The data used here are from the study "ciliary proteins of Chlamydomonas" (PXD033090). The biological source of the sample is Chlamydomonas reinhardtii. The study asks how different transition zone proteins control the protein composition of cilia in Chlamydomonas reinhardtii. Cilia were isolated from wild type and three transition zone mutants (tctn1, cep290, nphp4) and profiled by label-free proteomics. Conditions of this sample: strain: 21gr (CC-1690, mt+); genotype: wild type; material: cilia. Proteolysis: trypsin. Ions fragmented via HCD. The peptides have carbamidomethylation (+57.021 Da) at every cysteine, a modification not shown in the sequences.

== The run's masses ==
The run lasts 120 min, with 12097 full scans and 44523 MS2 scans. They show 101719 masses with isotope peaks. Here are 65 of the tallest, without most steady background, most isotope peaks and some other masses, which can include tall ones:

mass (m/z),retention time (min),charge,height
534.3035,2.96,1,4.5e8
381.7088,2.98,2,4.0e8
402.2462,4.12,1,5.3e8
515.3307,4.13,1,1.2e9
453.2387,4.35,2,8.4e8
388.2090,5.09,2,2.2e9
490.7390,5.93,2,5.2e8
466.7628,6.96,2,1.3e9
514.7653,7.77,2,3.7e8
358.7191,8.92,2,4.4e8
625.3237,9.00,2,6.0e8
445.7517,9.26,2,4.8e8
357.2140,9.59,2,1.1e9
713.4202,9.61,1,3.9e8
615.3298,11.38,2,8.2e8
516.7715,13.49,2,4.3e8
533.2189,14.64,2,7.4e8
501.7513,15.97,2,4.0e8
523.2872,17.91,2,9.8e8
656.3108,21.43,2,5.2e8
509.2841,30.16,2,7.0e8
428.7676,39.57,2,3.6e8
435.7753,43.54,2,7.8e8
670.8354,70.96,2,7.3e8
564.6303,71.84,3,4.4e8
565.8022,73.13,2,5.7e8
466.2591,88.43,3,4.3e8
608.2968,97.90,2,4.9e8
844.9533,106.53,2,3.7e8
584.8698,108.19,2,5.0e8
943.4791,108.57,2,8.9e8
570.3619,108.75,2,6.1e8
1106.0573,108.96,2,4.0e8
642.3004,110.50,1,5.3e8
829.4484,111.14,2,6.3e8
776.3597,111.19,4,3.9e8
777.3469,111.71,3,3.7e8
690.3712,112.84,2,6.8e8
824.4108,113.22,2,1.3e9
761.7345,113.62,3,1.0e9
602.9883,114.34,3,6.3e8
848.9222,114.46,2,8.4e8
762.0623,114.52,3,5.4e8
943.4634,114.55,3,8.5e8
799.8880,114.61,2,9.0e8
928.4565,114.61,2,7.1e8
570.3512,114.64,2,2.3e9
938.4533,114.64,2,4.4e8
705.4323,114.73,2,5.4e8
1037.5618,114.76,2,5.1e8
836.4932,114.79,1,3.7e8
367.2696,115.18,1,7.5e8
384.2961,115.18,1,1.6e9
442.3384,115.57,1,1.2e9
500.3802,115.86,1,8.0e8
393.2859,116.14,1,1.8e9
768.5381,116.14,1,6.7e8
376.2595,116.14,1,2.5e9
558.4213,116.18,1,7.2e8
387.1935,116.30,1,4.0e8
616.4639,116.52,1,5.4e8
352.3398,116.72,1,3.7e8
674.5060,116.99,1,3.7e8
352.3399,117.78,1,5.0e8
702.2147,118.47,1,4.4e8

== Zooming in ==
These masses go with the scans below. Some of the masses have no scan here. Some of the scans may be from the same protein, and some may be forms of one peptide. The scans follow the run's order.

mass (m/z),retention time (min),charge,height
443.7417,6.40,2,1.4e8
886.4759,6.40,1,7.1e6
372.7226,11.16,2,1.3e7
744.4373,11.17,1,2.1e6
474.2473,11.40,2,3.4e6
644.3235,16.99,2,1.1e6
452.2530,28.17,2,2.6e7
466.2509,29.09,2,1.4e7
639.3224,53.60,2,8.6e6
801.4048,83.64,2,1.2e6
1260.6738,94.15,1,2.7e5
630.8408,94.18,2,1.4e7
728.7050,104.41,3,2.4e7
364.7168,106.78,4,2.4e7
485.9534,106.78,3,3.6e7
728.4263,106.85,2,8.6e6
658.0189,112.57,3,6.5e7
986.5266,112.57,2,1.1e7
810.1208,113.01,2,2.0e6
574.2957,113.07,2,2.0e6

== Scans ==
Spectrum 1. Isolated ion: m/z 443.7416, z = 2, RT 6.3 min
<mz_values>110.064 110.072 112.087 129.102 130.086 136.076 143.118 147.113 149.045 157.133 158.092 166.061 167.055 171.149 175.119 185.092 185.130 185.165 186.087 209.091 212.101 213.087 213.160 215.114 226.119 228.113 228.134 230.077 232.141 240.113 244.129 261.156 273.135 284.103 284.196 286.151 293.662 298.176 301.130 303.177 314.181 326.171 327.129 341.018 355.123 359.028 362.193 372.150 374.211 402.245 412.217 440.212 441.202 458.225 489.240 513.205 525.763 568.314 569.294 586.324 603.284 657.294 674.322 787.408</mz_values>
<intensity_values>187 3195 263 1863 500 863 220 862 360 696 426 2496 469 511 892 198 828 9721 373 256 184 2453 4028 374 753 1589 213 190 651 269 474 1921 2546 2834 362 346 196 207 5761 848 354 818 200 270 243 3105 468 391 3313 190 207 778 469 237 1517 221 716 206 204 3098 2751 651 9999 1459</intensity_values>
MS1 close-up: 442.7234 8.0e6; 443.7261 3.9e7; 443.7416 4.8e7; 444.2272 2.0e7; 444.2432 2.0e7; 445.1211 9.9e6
What each peak is: 175.119 -> y1; 232.141 -> y2; 303.177 -> y3; 374.211 -> y4; 489.240 -> y5; 603.284 -> y6; 674.322 -> y7; 787.408 -> y8; 213.160 -> b2; 284.196 -> b3; 158.092 -> y1-NH3; 215.114 -> y2-NH3; 286.151 -> y3-NH3; 657.294 -> y7-NH3; 185.165 -> a2; 157.133 -> internal-LA-CO; 185.130 -> internal-LA; 186.087 -> internal-AN; 230.077 -> internal-ND; 372.150 -> internal-ANDA; 112.087 -> R-NH3 immonium
Peptide: VLANDAAGR
Posterior probability: 99%
Source protein: Sperm-associated antigen 6 (CHLRE_09g394251v5, A0A2K3DEG1)

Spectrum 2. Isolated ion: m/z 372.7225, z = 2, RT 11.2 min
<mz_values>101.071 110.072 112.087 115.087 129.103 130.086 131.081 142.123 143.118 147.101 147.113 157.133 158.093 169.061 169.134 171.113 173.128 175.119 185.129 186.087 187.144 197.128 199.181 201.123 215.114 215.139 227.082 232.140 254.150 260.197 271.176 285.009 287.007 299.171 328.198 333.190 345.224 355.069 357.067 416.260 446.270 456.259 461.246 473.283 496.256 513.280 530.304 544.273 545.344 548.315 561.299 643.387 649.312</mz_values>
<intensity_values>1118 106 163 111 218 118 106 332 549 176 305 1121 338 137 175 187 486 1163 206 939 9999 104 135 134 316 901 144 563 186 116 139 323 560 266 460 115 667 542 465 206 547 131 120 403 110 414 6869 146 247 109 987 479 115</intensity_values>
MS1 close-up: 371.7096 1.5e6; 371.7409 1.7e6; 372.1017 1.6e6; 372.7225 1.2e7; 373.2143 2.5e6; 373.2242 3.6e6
What each peak is: 175.119 -> y1; 232.140 -> y2; 345.224 -> y3; 473.283 -> y4; 530.304 -> y5; 643.387 -> y6; 215.139 -> b2; 158.093 -> y1-NH3; 215.114 -> y2-NH3; 328.198 -> y3-NH3; 456.259 -> y4-NH3; 513.280 -> y5-NH3; 197.128 -> b2-H2O; 254.150 -> b3-H2O; 187.144 -> a2; 143.118 -> internal-LG-CO; 171.113 -> internal-LG; 186.087 -> internal-GQ; 299.171 -> internal-LGQ; 101.071 -> Q immonium; 112.087 -> R-NH3 immonium
Peptide: TLGQIGR
Posterior probability: 99%
Source protein: Sperm-associated antigen 6 (CHLRE_09g394251v5, A0A2K3DEG1)

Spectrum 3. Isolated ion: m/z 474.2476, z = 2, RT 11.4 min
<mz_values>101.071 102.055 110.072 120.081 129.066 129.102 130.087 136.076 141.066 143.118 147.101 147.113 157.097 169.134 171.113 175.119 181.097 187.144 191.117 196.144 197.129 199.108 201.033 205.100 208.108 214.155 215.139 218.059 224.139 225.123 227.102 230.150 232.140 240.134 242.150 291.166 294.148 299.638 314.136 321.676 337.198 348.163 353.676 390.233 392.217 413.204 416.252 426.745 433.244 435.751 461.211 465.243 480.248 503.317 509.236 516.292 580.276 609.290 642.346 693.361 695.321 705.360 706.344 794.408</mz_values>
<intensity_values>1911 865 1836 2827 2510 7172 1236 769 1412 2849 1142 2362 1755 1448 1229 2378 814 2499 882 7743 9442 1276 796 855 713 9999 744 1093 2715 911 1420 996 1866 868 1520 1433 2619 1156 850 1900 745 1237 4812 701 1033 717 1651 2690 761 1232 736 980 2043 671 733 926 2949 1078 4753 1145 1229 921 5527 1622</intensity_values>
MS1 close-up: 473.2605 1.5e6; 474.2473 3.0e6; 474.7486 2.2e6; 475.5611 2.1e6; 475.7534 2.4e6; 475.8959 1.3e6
What each peak is: 147.113 -> y1; 294.148 -> y2; 480.248 -> y4; 609.290 -> y5; 706.344 -> y6; 353.676 -> y6++; 242.150 -> b2; 129.102 -> y1-H2O; 130.087 -> y1-NH3; 230.150 -> y2-CH4SO; 416.252 -> y4-CH4SO; 642.346 -> y6-CH4SO; 321.676 -> y6-CH4SO++; 224.139 -> b2-H2O; 225.123 -> b2-NH3; 101.071 -> a1; 214.155 -> a2; 465.243 -> precursor-H2O++; 314.136 -> internal-PES; 413.204 -> internal-PESV; 102.055 -> E immonium
Peptide: QLPESVM(ox)K
Posterior probability: 99%
Source protein: Sperm-associated antigen 6 (CHLRE_09g394251v5, A0A2K3DEG1)

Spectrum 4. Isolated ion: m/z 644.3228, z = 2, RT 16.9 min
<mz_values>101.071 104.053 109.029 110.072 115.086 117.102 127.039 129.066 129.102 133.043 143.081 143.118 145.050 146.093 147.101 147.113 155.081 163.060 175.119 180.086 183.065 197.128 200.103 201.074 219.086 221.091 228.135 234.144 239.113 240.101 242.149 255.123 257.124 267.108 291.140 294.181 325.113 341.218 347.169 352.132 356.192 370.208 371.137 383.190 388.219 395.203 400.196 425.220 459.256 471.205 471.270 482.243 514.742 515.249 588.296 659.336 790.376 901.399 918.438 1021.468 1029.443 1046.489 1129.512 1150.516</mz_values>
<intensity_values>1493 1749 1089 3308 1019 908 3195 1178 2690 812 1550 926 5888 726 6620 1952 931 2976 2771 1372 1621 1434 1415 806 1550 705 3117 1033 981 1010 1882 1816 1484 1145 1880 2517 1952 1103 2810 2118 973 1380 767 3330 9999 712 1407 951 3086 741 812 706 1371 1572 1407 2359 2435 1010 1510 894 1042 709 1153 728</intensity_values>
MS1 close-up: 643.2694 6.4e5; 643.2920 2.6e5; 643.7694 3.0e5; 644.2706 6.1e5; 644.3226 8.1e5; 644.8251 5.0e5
What each peak is: 147.113 -> y1; 234.144 -> y2; 388.219 -> y4; 459.256 -> y5; 588.296 -> y6; 659.336 -> y7; 790.376 -> y8; 918.438 -> y9; 1046.489 -> y10; 143.081 -> b2; 242.149 -> b3; 370.208 -> b4; 129.102 -> y1-H2O; 901.399 -> y9-NH3; 514.742 -> y10-H2O++; 115.086 -> a2; 356.192 -> internal-VQQ; 101.071 -> Q immonium; 104.053 -> M immonium; 515.249 -> y10-H2O++ M+1
Peptide: AAVQQMAEAPGSK
Posterior probability: 99%
Source protein: Sperm-associated antigen 6 (CHLRE_09g394251v5, A0A2K3DEG1)

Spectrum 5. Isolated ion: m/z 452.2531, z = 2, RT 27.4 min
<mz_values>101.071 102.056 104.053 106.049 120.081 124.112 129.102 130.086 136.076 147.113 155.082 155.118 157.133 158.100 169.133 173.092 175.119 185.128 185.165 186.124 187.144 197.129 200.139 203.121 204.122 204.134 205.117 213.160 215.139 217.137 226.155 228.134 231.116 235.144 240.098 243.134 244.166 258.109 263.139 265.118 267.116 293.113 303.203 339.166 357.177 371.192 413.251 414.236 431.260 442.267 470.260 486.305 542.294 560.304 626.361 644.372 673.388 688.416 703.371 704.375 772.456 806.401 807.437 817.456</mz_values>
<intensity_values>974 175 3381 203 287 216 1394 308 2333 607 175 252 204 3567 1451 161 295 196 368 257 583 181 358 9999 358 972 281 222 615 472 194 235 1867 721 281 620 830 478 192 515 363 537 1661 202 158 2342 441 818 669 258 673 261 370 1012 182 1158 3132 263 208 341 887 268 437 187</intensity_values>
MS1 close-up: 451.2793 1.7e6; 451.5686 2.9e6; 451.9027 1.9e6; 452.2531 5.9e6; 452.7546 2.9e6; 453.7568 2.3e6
What each peak is: 147.113 -> y1; 204.134 -> y2; 303.203 -> y3; 431.260 -> y4; 560.304 -> y5; 673.388 -> y6; 772.456 -> y7; 231.116 -> b2; 129.102 -> y1-H2O; 130.086 -> y1-NH3; 186.124 -> y2-H2O; 413.251 -> y4-H2O; 414.236 -> y4-NH3; 542.294 -> y5-H2O; 203.121 -> a2; 185.165 -> internal-VL-CO; 200.139 -> internal-QV-CO; 213.160 -> internal-VL; 215.139 -> internal-LE-CO; 228.134 -> internal-QV; 240.098 -> internal-EQ-H2O; 243.134 -> internal-LE; 258.109 -> internal-EQ; 339.166 -> internal-EQV-H2O; 357.177 -> internal-EQV; 371.192 -> internal-LEQ; 470.260 -> internal-VLEQ; 101.071 -> Q immonium; 102.056 -> E immonium; 104.053 -> M immonium
Peptide: MVLEQVGK
Posterior probability: 99%
Source protein: Sperm-associated antigen 6 (CHLRE_09g394251v5, A0A2K3DEG1)

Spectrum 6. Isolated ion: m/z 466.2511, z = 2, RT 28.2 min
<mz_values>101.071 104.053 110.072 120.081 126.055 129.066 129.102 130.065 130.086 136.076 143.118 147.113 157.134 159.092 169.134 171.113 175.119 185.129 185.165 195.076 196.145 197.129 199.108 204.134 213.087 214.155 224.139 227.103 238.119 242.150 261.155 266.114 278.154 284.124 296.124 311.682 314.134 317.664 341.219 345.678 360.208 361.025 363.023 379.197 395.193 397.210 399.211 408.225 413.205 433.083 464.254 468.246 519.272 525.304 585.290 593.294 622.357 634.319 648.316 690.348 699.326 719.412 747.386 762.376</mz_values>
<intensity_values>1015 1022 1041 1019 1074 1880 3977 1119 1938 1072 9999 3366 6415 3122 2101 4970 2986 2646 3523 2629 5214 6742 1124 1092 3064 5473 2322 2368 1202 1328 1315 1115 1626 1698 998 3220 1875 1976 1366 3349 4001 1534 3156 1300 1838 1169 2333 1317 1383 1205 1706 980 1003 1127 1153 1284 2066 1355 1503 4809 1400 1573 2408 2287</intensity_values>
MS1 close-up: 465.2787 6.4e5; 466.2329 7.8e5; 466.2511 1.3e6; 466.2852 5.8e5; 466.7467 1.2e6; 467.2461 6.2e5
Compared with scan 3, this peptide measures about 15.99 Da lighter. The peaks in common include scan 3's b2 and y1. Shifted by that mass, divided by the ion's charge: that scan's y2 to 278.154, y4 to 464.254, y5 to 593.294, y6 to 690.348, y6++ to 345.678.
What each peak is: 147.113 -> y1; 278.154 -> y2; 464.254 -> y4; 593.294 -> y5; 690.348 -> y6; 345.678 -> y6++; 242.150 -> b2; 468.246 -> b4; 129.102 -> y1-H2O; 130.086 -> y1-NH3; 224.139 -> b2-H2O; 101.071 -> a1; 214.155 -> a2; 296.124 -> internal-PES-H2O; 314.134 -> internal-PES; 413.205 -> internal-PESV; 104.053 -> M immonium
Peptide: QLPESVMK
Posterior probability: 99%
Source protein: Sperm-associated antigen 6 (CHLRE_09g394251v5, A0A2K3DEG1)

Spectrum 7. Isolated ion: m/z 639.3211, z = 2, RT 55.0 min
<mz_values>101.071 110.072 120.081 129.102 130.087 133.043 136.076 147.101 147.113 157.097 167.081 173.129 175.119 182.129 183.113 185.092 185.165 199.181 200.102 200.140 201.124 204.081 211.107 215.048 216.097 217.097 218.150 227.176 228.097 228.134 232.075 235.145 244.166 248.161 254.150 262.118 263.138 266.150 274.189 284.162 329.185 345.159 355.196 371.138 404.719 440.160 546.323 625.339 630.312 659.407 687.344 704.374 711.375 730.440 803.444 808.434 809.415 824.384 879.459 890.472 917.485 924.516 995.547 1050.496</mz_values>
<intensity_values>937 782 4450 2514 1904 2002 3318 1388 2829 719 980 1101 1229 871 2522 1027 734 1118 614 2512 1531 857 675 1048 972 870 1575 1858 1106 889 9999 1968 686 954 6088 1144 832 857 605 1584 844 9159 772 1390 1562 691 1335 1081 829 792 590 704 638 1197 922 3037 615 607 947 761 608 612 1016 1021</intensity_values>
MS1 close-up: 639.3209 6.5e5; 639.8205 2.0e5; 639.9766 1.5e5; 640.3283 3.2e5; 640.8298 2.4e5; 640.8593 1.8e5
What each peak is: 147.113 -> y1; 218.150 -> y2; 546.323 -> y5; 659.407 -> y6; 730.440 -> y7; 890.472 -> y8; 1050.496 -> y9; 228.134 -> b2; 129.102 -> y1-H2O; 130.087 -> y1-NH3; 201.124 -> y2-NH3; 211.107 -> b2-NH3; 371.138 -> b3-NH3; 101.071 -> a1; 200.140 -> a2; 630.312 -> precursor-H2O++; 133.043 -> C(cam) immonium
Peptide: QVCCALSQIAK
Posterior probability: 99%
Source protein: Sperm-associated antigen 6 (CHLRE_09g394251v5, A0A2K3DEG1)

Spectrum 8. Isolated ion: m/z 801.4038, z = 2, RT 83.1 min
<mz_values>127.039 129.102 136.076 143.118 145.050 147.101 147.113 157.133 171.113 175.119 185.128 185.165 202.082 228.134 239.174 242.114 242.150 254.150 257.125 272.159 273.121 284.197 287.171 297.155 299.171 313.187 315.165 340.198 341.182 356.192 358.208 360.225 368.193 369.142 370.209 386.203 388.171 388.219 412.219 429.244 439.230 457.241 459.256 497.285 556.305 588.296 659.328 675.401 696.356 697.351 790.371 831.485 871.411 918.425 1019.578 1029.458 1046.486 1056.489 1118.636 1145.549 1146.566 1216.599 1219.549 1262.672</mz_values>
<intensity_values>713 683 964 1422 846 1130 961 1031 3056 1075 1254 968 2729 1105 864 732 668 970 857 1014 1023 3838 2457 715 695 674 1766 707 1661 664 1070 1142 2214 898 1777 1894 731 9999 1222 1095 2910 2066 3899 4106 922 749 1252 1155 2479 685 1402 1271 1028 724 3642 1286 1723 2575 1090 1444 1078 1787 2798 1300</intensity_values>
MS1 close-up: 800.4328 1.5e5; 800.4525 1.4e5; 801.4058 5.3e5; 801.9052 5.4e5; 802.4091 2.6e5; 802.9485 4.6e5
Compared with scan 4, this peptide measures about 314.16 Da heavier. Shared peaks include scan 4's y1, y4, y5, y6, y7, y8, y9 and y10. Shifted by that mass: that scan's b2 to 457.241 (b6 here), b3 to 556.305 (b7 here).
What each peak is: 147.113 -> y1; 388.219 -> y4; 459.256 -> y5; 588.296 -> y6; 659.328 -> y7; 790.371 -> y8; 918.425 -> y9; 1046.486 -> y10; 1145.549 -> y11; 1216.599 -> y12; 202.082 -> b3; 315.165 -> b4; 386.203 -> b5; 457.241 -> b6; 556.305 -> b7; 129.102 -> y1-H2O; 370.209 -> y4-H2O; 1029.458 -> y10-NH3; 297.155 -> b4-H2O; 368.193 -> b5-H2O; 439.230 -> b6-H2O; 287.171 -> a4; 358.208 -> a5; 429.244 -> a6; 143.118 -> internal-GL-CO; 157.133 -> internal-LA-CO; 171.113 -> internal-GL; 185.128 -> internal-LA; 228.134 -> internal-VQ; 242.114 -> internal-PGS; 242.150 -> internal-GLA; 257.125 -> internal-QQ; 299.171 -> internal-AVQ; 313.187 -> internal-GLAA; 356.192 -> internal-VQQ
Peptide: SGGLAAVQQMAEAPGSK
Posterior probability: 99%
Source protein: Sperm-associated antigen 6 (CHLRE_09g394251v5, A0A2K3DEG1)

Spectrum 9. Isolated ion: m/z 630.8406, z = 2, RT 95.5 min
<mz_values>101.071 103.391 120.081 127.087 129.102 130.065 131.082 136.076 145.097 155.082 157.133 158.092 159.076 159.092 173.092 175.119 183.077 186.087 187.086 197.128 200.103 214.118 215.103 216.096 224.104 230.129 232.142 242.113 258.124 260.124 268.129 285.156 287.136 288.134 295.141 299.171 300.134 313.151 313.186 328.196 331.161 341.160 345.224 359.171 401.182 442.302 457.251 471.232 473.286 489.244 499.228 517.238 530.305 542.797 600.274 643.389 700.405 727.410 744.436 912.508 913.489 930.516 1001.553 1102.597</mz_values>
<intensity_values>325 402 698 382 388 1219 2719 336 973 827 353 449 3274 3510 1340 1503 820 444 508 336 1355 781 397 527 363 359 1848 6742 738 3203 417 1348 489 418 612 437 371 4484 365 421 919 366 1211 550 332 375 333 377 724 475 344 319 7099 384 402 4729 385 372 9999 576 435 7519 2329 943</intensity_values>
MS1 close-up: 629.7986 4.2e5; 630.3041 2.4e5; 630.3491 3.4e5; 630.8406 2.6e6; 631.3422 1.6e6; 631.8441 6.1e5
Relative to scan 2, the neutral mass is about 516.24 Da heavier. Shared peaks include that scan's y1, y2, y3, y4, y5 and y6.
What each peak is: 175.119 -> y1; 232.142 -> y2; 345.224 -> y3; 473.286 -> y4; 530.305 -> y5; 643.389 -> y6; 744.436 -> y7; 930.516 -> y8; 1001.553 -> y9; 1102.597 -> y10; 159.076 -> b2; 260.124 -> b3; 331.161 -> b4; 517.238 -> b5; 158.092 -> y1-NH3; 328.196 -> y3-NH3; 727.410 -> y7-NH3; 912.508 -> y8-H2O; 913.489 -> y8-NH3; 457.251 -> y8-NH3++; 542.797 -> y10-H2O++; 242.113 -> b3-H2O; 313.151 -> b4-H2O; 499.228 -> b5-H2O; 600.274 -> b6-H2O; 131.082 -> a2; 489.244 -> a5; 145.097 -> internal-AT-CO; 155.082 -> internal-AT-H2O; 173.092 -> internal-AT; 186.087 -> internal-GQ; 230.129 -> internal-AW-CO; 258.124 -> internal-AW; 288.134 -> internal-WT; 299.171 -> internal-LGQ; 341.160 -> internal-TAW-H2O; 359.171 -> internal-TAW; 101.071 -> Q immonium; 159.092 -> W immonium
Peptide: SATAWTLGQIGR
Posterior probability: 99%
Source protein: Sperm-associated antigen 6 (CHLRE_09g394251v5, A0A2K3DEG1)

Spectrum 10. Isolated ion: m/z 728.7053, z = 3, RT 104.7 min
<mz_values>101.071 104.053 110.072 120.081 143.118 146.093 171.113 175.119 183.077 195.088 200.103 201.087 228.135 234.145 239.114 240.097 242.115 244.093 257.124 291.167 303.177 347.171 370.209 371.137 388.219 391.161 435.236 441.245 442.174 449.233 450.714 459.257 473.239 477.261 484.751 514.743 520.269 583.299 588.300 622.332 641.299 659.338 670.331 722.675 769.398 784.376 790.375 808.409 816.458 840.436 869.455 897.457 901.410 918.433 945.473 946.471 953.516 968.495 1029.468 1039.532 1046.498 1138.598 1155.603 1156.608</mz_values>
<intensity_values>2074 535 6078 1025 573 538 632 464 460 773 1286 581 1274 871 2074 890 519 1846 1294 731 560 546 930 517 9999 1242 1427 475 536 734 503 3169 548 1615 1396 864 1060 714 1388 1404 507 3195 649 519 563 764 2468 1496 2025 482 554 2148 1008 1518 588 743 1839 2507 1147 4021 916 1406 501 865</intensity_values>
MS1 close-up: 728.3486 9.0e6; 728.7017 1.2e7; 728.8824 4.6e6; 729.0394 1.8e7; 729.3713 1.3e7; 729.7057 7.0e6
Relative to scan 8, this peptide measures about 582.30 Da heavier. Recurring here: scan 8's y4, y5, y6, y7, y8, y9 and y10. Shifted by that mass: scan 8's b3 to 784.376 (b8 here), b4 to 897.457 (b9 here), b5 to 968.495 (b10 here), b6 to 1039.532 (b11 here), b7 to 1138.598 (b12 here).
What each peak is: 234.145 -> y2; 291.167 -> y3; 388.219 -> y4; 459.257 -> y5; 588.300 -> y6; 659.338 -> y7; 790.375 -> y8; 918.433 -> y9; 1046.498 -> y10; 200.103 -> b2; 347.171 -> b3; 583.299 -> b5; 670.331 -> b6; 784.376 -> b8; 897.457 -> b9; 449.233 -> b9++; 968.495 -> b10; 484.751 -> b10++; 1039.532 -> b11; 520.269 -> b11++; 1138.598 -> b12; 370.209 -> y4-H2O; 441.245 -> y5-H2O; 901.410 -> y9-NH3; 450.714 -> y9-H2O++; 1029.468 -> y10-NH3; 514.743 -> y10-H2O++; 183.077 -> b2-NH3; 143.118 -> internal-GL-CO; 171.113 -> internal-GL; 201.087 -> internal-AE; 228.135 -> internal-VQ; 242.115 -> internal-PGS; 257.124 -> internal-QQ; 101.071 -> Q immonium; 104.053 -> M immonium; 110.072 -> H immonium; 120.081 -> F immonium
Peptide: AQFVHSGGLAAVQQMAEAPGSK
Posterior probability: 99%
Source protein: Sperm-associated antigen 6 (CHLRE_09g394251v5, A0A2K3DEG1)
Likely interfering peptide: HTATDQSGETPLHWAATFGR/3 at m/z 728.35, with 175.119 -> y1; 239.114 -> b2; 622.332 -> y6; 808.409 -> y7; 945.473 -> y8; 1155.603 -> y10

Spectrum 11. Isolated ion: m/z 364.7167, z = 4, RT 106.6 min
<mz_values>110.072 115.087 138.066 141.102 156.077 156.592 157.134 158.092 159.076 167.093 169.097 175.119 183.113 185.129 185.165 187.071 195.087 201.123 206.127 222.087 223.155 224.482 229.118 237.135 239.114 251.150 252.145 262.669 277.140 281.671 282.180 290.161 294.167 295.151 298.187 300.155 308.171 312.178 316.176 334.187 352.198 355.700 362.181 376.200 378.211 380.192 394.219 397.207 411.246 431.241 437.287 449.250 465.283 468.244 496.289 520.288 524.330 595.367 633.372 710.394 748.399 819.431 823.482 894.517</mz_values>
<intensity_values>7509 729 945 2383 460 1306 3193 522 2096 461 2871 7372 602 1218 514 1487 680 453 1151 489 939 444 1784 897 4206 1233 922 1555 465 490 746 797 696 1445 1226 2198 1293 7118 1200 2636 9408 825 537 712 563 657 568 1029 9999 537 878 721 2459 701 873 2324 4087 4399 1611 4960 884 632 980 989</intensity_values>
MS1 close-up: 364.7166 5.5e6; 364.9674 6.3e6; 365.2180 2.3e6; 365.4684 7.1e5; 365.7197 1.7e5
What each peak is: 175.119 -> y1; 312.178 -> y2; 156.592 -> y2++; 411.246 -> y3; 206.127 -> y3++; 524.330 -> y4; 262.669 -> y4++; 595.367 -> y5; 298.187 -> y5++; 710.394 -> y6; 355.700 -> y6++; 823.482 -> y7; 894.517 -> y8; 496.289 -> y9++; 352.198 -> b3; 465.283 -> b4; 281.671 -> b5++; 633.372 -> b6; 431.241 -> b8++; 158.092 -> y1-NH3; 294.167 -> y2-H2O; 295.151 -> y2-NH3; 394.219 -> y3-NH3; 334.187 -> b3-H2O; 437.287 -> a4; 141.102 -> internal-PA-CO; 157.134 -> internal-AL-CO; 159.076 -> internal-DA-CO; 169.097 -> internal-PA; 185.129 -> internal-AL; 187.071 -> internal-DA; 201.123 -> internal-LD-CO; 223.155 -> internal-HL-CO; 229.118 -> internal-LD; 237.135 -> internal-VH; 239.114 -> internal-TH; 251.150 -> internal-HL; 282.180 -> internal-LPA; 300.155 -> internal-ALD; 397.207 -> internal-PALD; 449.250 -> internal-THLP; 468.244 -> internal-PALDA; 110.072 -> H immonium
Peptide: LTHLPALDALVHR
Posterior probability: 99%
Source protein: Sperm-associated antigen 6 (CHLRE_09g394251v5, A0A2K3DEG1)

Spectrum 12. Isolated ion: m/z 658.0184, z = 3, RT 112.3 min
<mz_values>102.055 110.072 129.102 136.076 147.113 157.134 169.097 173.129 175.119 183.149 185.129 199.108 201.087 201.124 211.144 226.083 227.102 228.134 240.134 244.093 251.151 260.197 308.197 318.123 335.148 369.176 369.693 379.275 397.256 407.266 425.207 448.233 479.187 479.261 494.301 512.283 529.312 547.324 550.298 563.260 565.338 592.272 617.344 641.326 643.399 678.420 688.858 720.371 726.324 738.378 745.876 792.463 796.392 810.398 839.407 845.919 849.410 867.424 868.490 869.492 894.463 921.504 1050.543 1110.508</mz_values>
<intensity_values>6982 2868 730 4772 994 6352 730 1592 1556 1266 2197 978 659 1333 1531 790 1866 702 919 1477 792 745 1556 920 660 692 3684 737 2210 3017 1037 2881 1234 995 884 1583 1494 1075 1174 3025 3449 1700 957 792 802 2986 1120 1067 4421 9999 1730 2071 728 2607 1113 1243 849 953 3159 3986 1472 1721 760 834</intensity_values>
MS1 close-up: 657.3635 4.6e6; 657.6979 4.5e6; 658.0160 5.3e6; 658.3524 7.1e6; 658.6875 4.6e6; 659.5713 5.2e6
What each peak is: 147.113 -> y1; 260.197 -> y2; 397.256 -> y3; 512.283 -> y4; 641.326 -> y5; 738.378 -> y6; 369.693 -> y6++; 867.424 -> y7; 1110.508 -> y9; 894.463 -> y16++; 185.129 -> b2; 678.420 -> b7; 129.102 -> y1-H2O; 720.371 -> y6-H2O; 849.410 -> y7-H2O; 425.207 -> y7-H2O++; 157.134 -> a2; 308.197 -> internal-LPP; 407.266 -> internal-PPLV; 479.187 -> internal-PEDH; 494.301 -> internal-PPLVS; 565.338 -> internal-PPLVSA; 592.272 -> internal-PEDHL; 102.055 -> E immonium; 110.072 -> H immonium
Peptide: ALPPLVSALNEEPEDHLK
Posterior probability: 99%
Source protein: Sperm-associated antigen 6 (CHLRE_09g394251v5, A0A2K3DEG1)

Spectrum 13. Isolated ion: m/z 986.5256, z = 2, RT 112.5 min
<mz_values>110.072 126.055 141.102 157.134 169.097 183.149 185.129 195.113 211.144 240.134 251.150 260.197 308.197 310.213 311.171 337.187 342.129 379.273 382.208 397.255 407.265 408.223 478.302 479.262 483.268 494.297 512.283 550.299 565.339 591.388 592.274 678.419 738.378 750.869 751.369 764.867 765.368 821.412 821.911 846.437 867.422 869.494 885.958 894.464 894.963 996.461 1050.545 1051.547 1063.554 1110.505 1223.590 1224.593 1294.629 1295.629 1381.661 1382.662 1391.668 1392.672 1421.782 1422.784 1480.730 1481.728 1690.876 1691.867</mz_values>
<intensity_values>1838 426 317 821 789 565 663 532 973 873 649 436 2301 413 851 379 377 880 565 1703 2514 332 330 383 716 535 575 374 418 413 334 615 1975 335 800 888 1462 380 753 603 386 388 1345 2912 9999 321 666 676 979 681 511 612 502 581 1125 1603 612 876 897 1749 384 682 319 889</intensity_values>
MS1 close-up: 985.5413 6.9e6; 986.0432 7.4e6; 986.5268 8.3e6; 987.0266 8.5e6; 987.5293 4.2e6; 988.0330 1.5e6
The same neutral mass as scan 12, at another charge and at about the same time. Recurring here: scan 12's b7, y2, y3, y4, y6, y7, y9 and y16++.
What each peak is: 260.197 -> y2; 397.255 -> y3; 512.283 -> y4; 738.378 -> y6; 867.422 -> y7; 996.461 -> y8; 1110.505 -> y9; 1223.590 -> y10; 1294.629 -> y11; 1381.661 -> y12; 1480.730 -> y13; 1690.876 -> y15; 894.464 -> y16++; 185.129 -> b2; 591.388 -> b6; 678.419 -> b7; 885.958 -> y16-NH3++; 157.134 -> a2; 308.197 -> internal-LPP; 310.213 -> internal-PLV; 342.129 -> internal-PED; 407.265 -> internal-PPLV; 494.297 -> internal-PPLVS; 565.339 -> internal-PPLVSA; 592.274 -> internal-PEDHL; 110.072 -> H immonium; 1224.593 -> y10 M+1; 1295.629 -> y11 M+1; 1382.662 -> y12 M+1; 1481.728 -> y13 M+1
Peptide: ALPPLVSALNEEPEDHLK
Posterior probability: 99%
Source protein: Sperm-associated antigen 6 (CHLRE_09g394251v5, A0A2K3DEG1)

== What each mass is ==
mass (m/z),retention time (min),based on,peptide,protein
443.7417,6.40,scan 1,VLANDAAGR,Sperm-associated antigen 6 (A0A2K3DEG1)
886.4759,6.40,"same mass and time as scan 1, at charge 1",VLANDAAGR,Sperm-associated antigen 6 (A0A2K3DEG1)
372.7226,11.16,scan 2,TLGQIGR,Sperm-associated antigen 6 (A0A2K3DEG1)
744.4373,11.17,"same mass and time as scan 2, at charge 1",TLGQIGR,Sperm-associated antigen 6 (A0A2K3DEG1)
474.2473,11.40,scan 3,QLPESVM(ox)K,Sperm-associated antigen 6 (A0A2K3DEG1)
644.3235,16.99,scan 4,AAVQQMAEAPGSK,Sperm-associated antigen 6 (A0A2K3DEG1)
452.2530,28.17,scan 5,MVLEQVGK,Sperm-associated antigen 6 (A0A2K3DEG1)
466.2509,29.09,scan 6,QLPESVMK,Sperm-associated antigen 6 (A0A2K3DEG1)
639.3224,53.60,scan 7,QVCCALSQIAK,Sperm-associated antigen 6 (A0A2K3DEG1)
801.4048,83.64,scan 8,SGGLAAVQQMAEAPGSK,Sperm-associated antigen 6 (A0A2K3DEG1)
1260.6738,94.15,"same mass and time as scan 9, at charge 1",SATAWTLGQIGR,Sperm-associated antigen 6 (A0A2K3DEG1)
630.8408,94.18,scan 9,SATAWTLGQIGR,Sperm-associated antigen 6 (A0A2K3DEG1)
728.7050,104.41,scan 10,AQFVHSGGLAAVQQMAEAPGSK,Sperm-associated antigen 6 (A0A2K3DEG1)
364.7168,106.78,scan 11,LTHLPALDALVHR,Sperm-associated antigen 6 (A0A2K3DEG1)
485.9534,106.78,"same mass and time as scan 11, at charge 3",LTHLPALDALVHR,Sperm-associated antigen 6 (A0A2K3DEG1)
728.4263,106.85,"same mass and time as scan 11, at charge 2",LTHLPALDALVHR,Sperm-associated antigen 6 (A0A2K3DEG1)
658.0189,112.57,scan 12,ALPPLVSALNEEPEDHLK,Sperm-associated antigen 6 (A0A2K3DEG1)
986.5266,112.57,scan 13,ALPPLVSALNEEPEDHLK,Sperm-associated antigen 6 (A0A2K3DEG1)
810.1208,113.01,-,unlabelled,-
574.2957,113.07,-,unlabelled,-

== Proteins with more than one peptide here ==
- Scans 1, 2, 3, 4, 5, 6, 7, 8, 9, 10, 11, 12 and 13: 11 peptides of Sperm-associated antigen 6 (CHLRE_09g394251v5, A0A2K3DEG1). These scans cover residues 228-238, 336-365 and 411-470 of its 512 residues.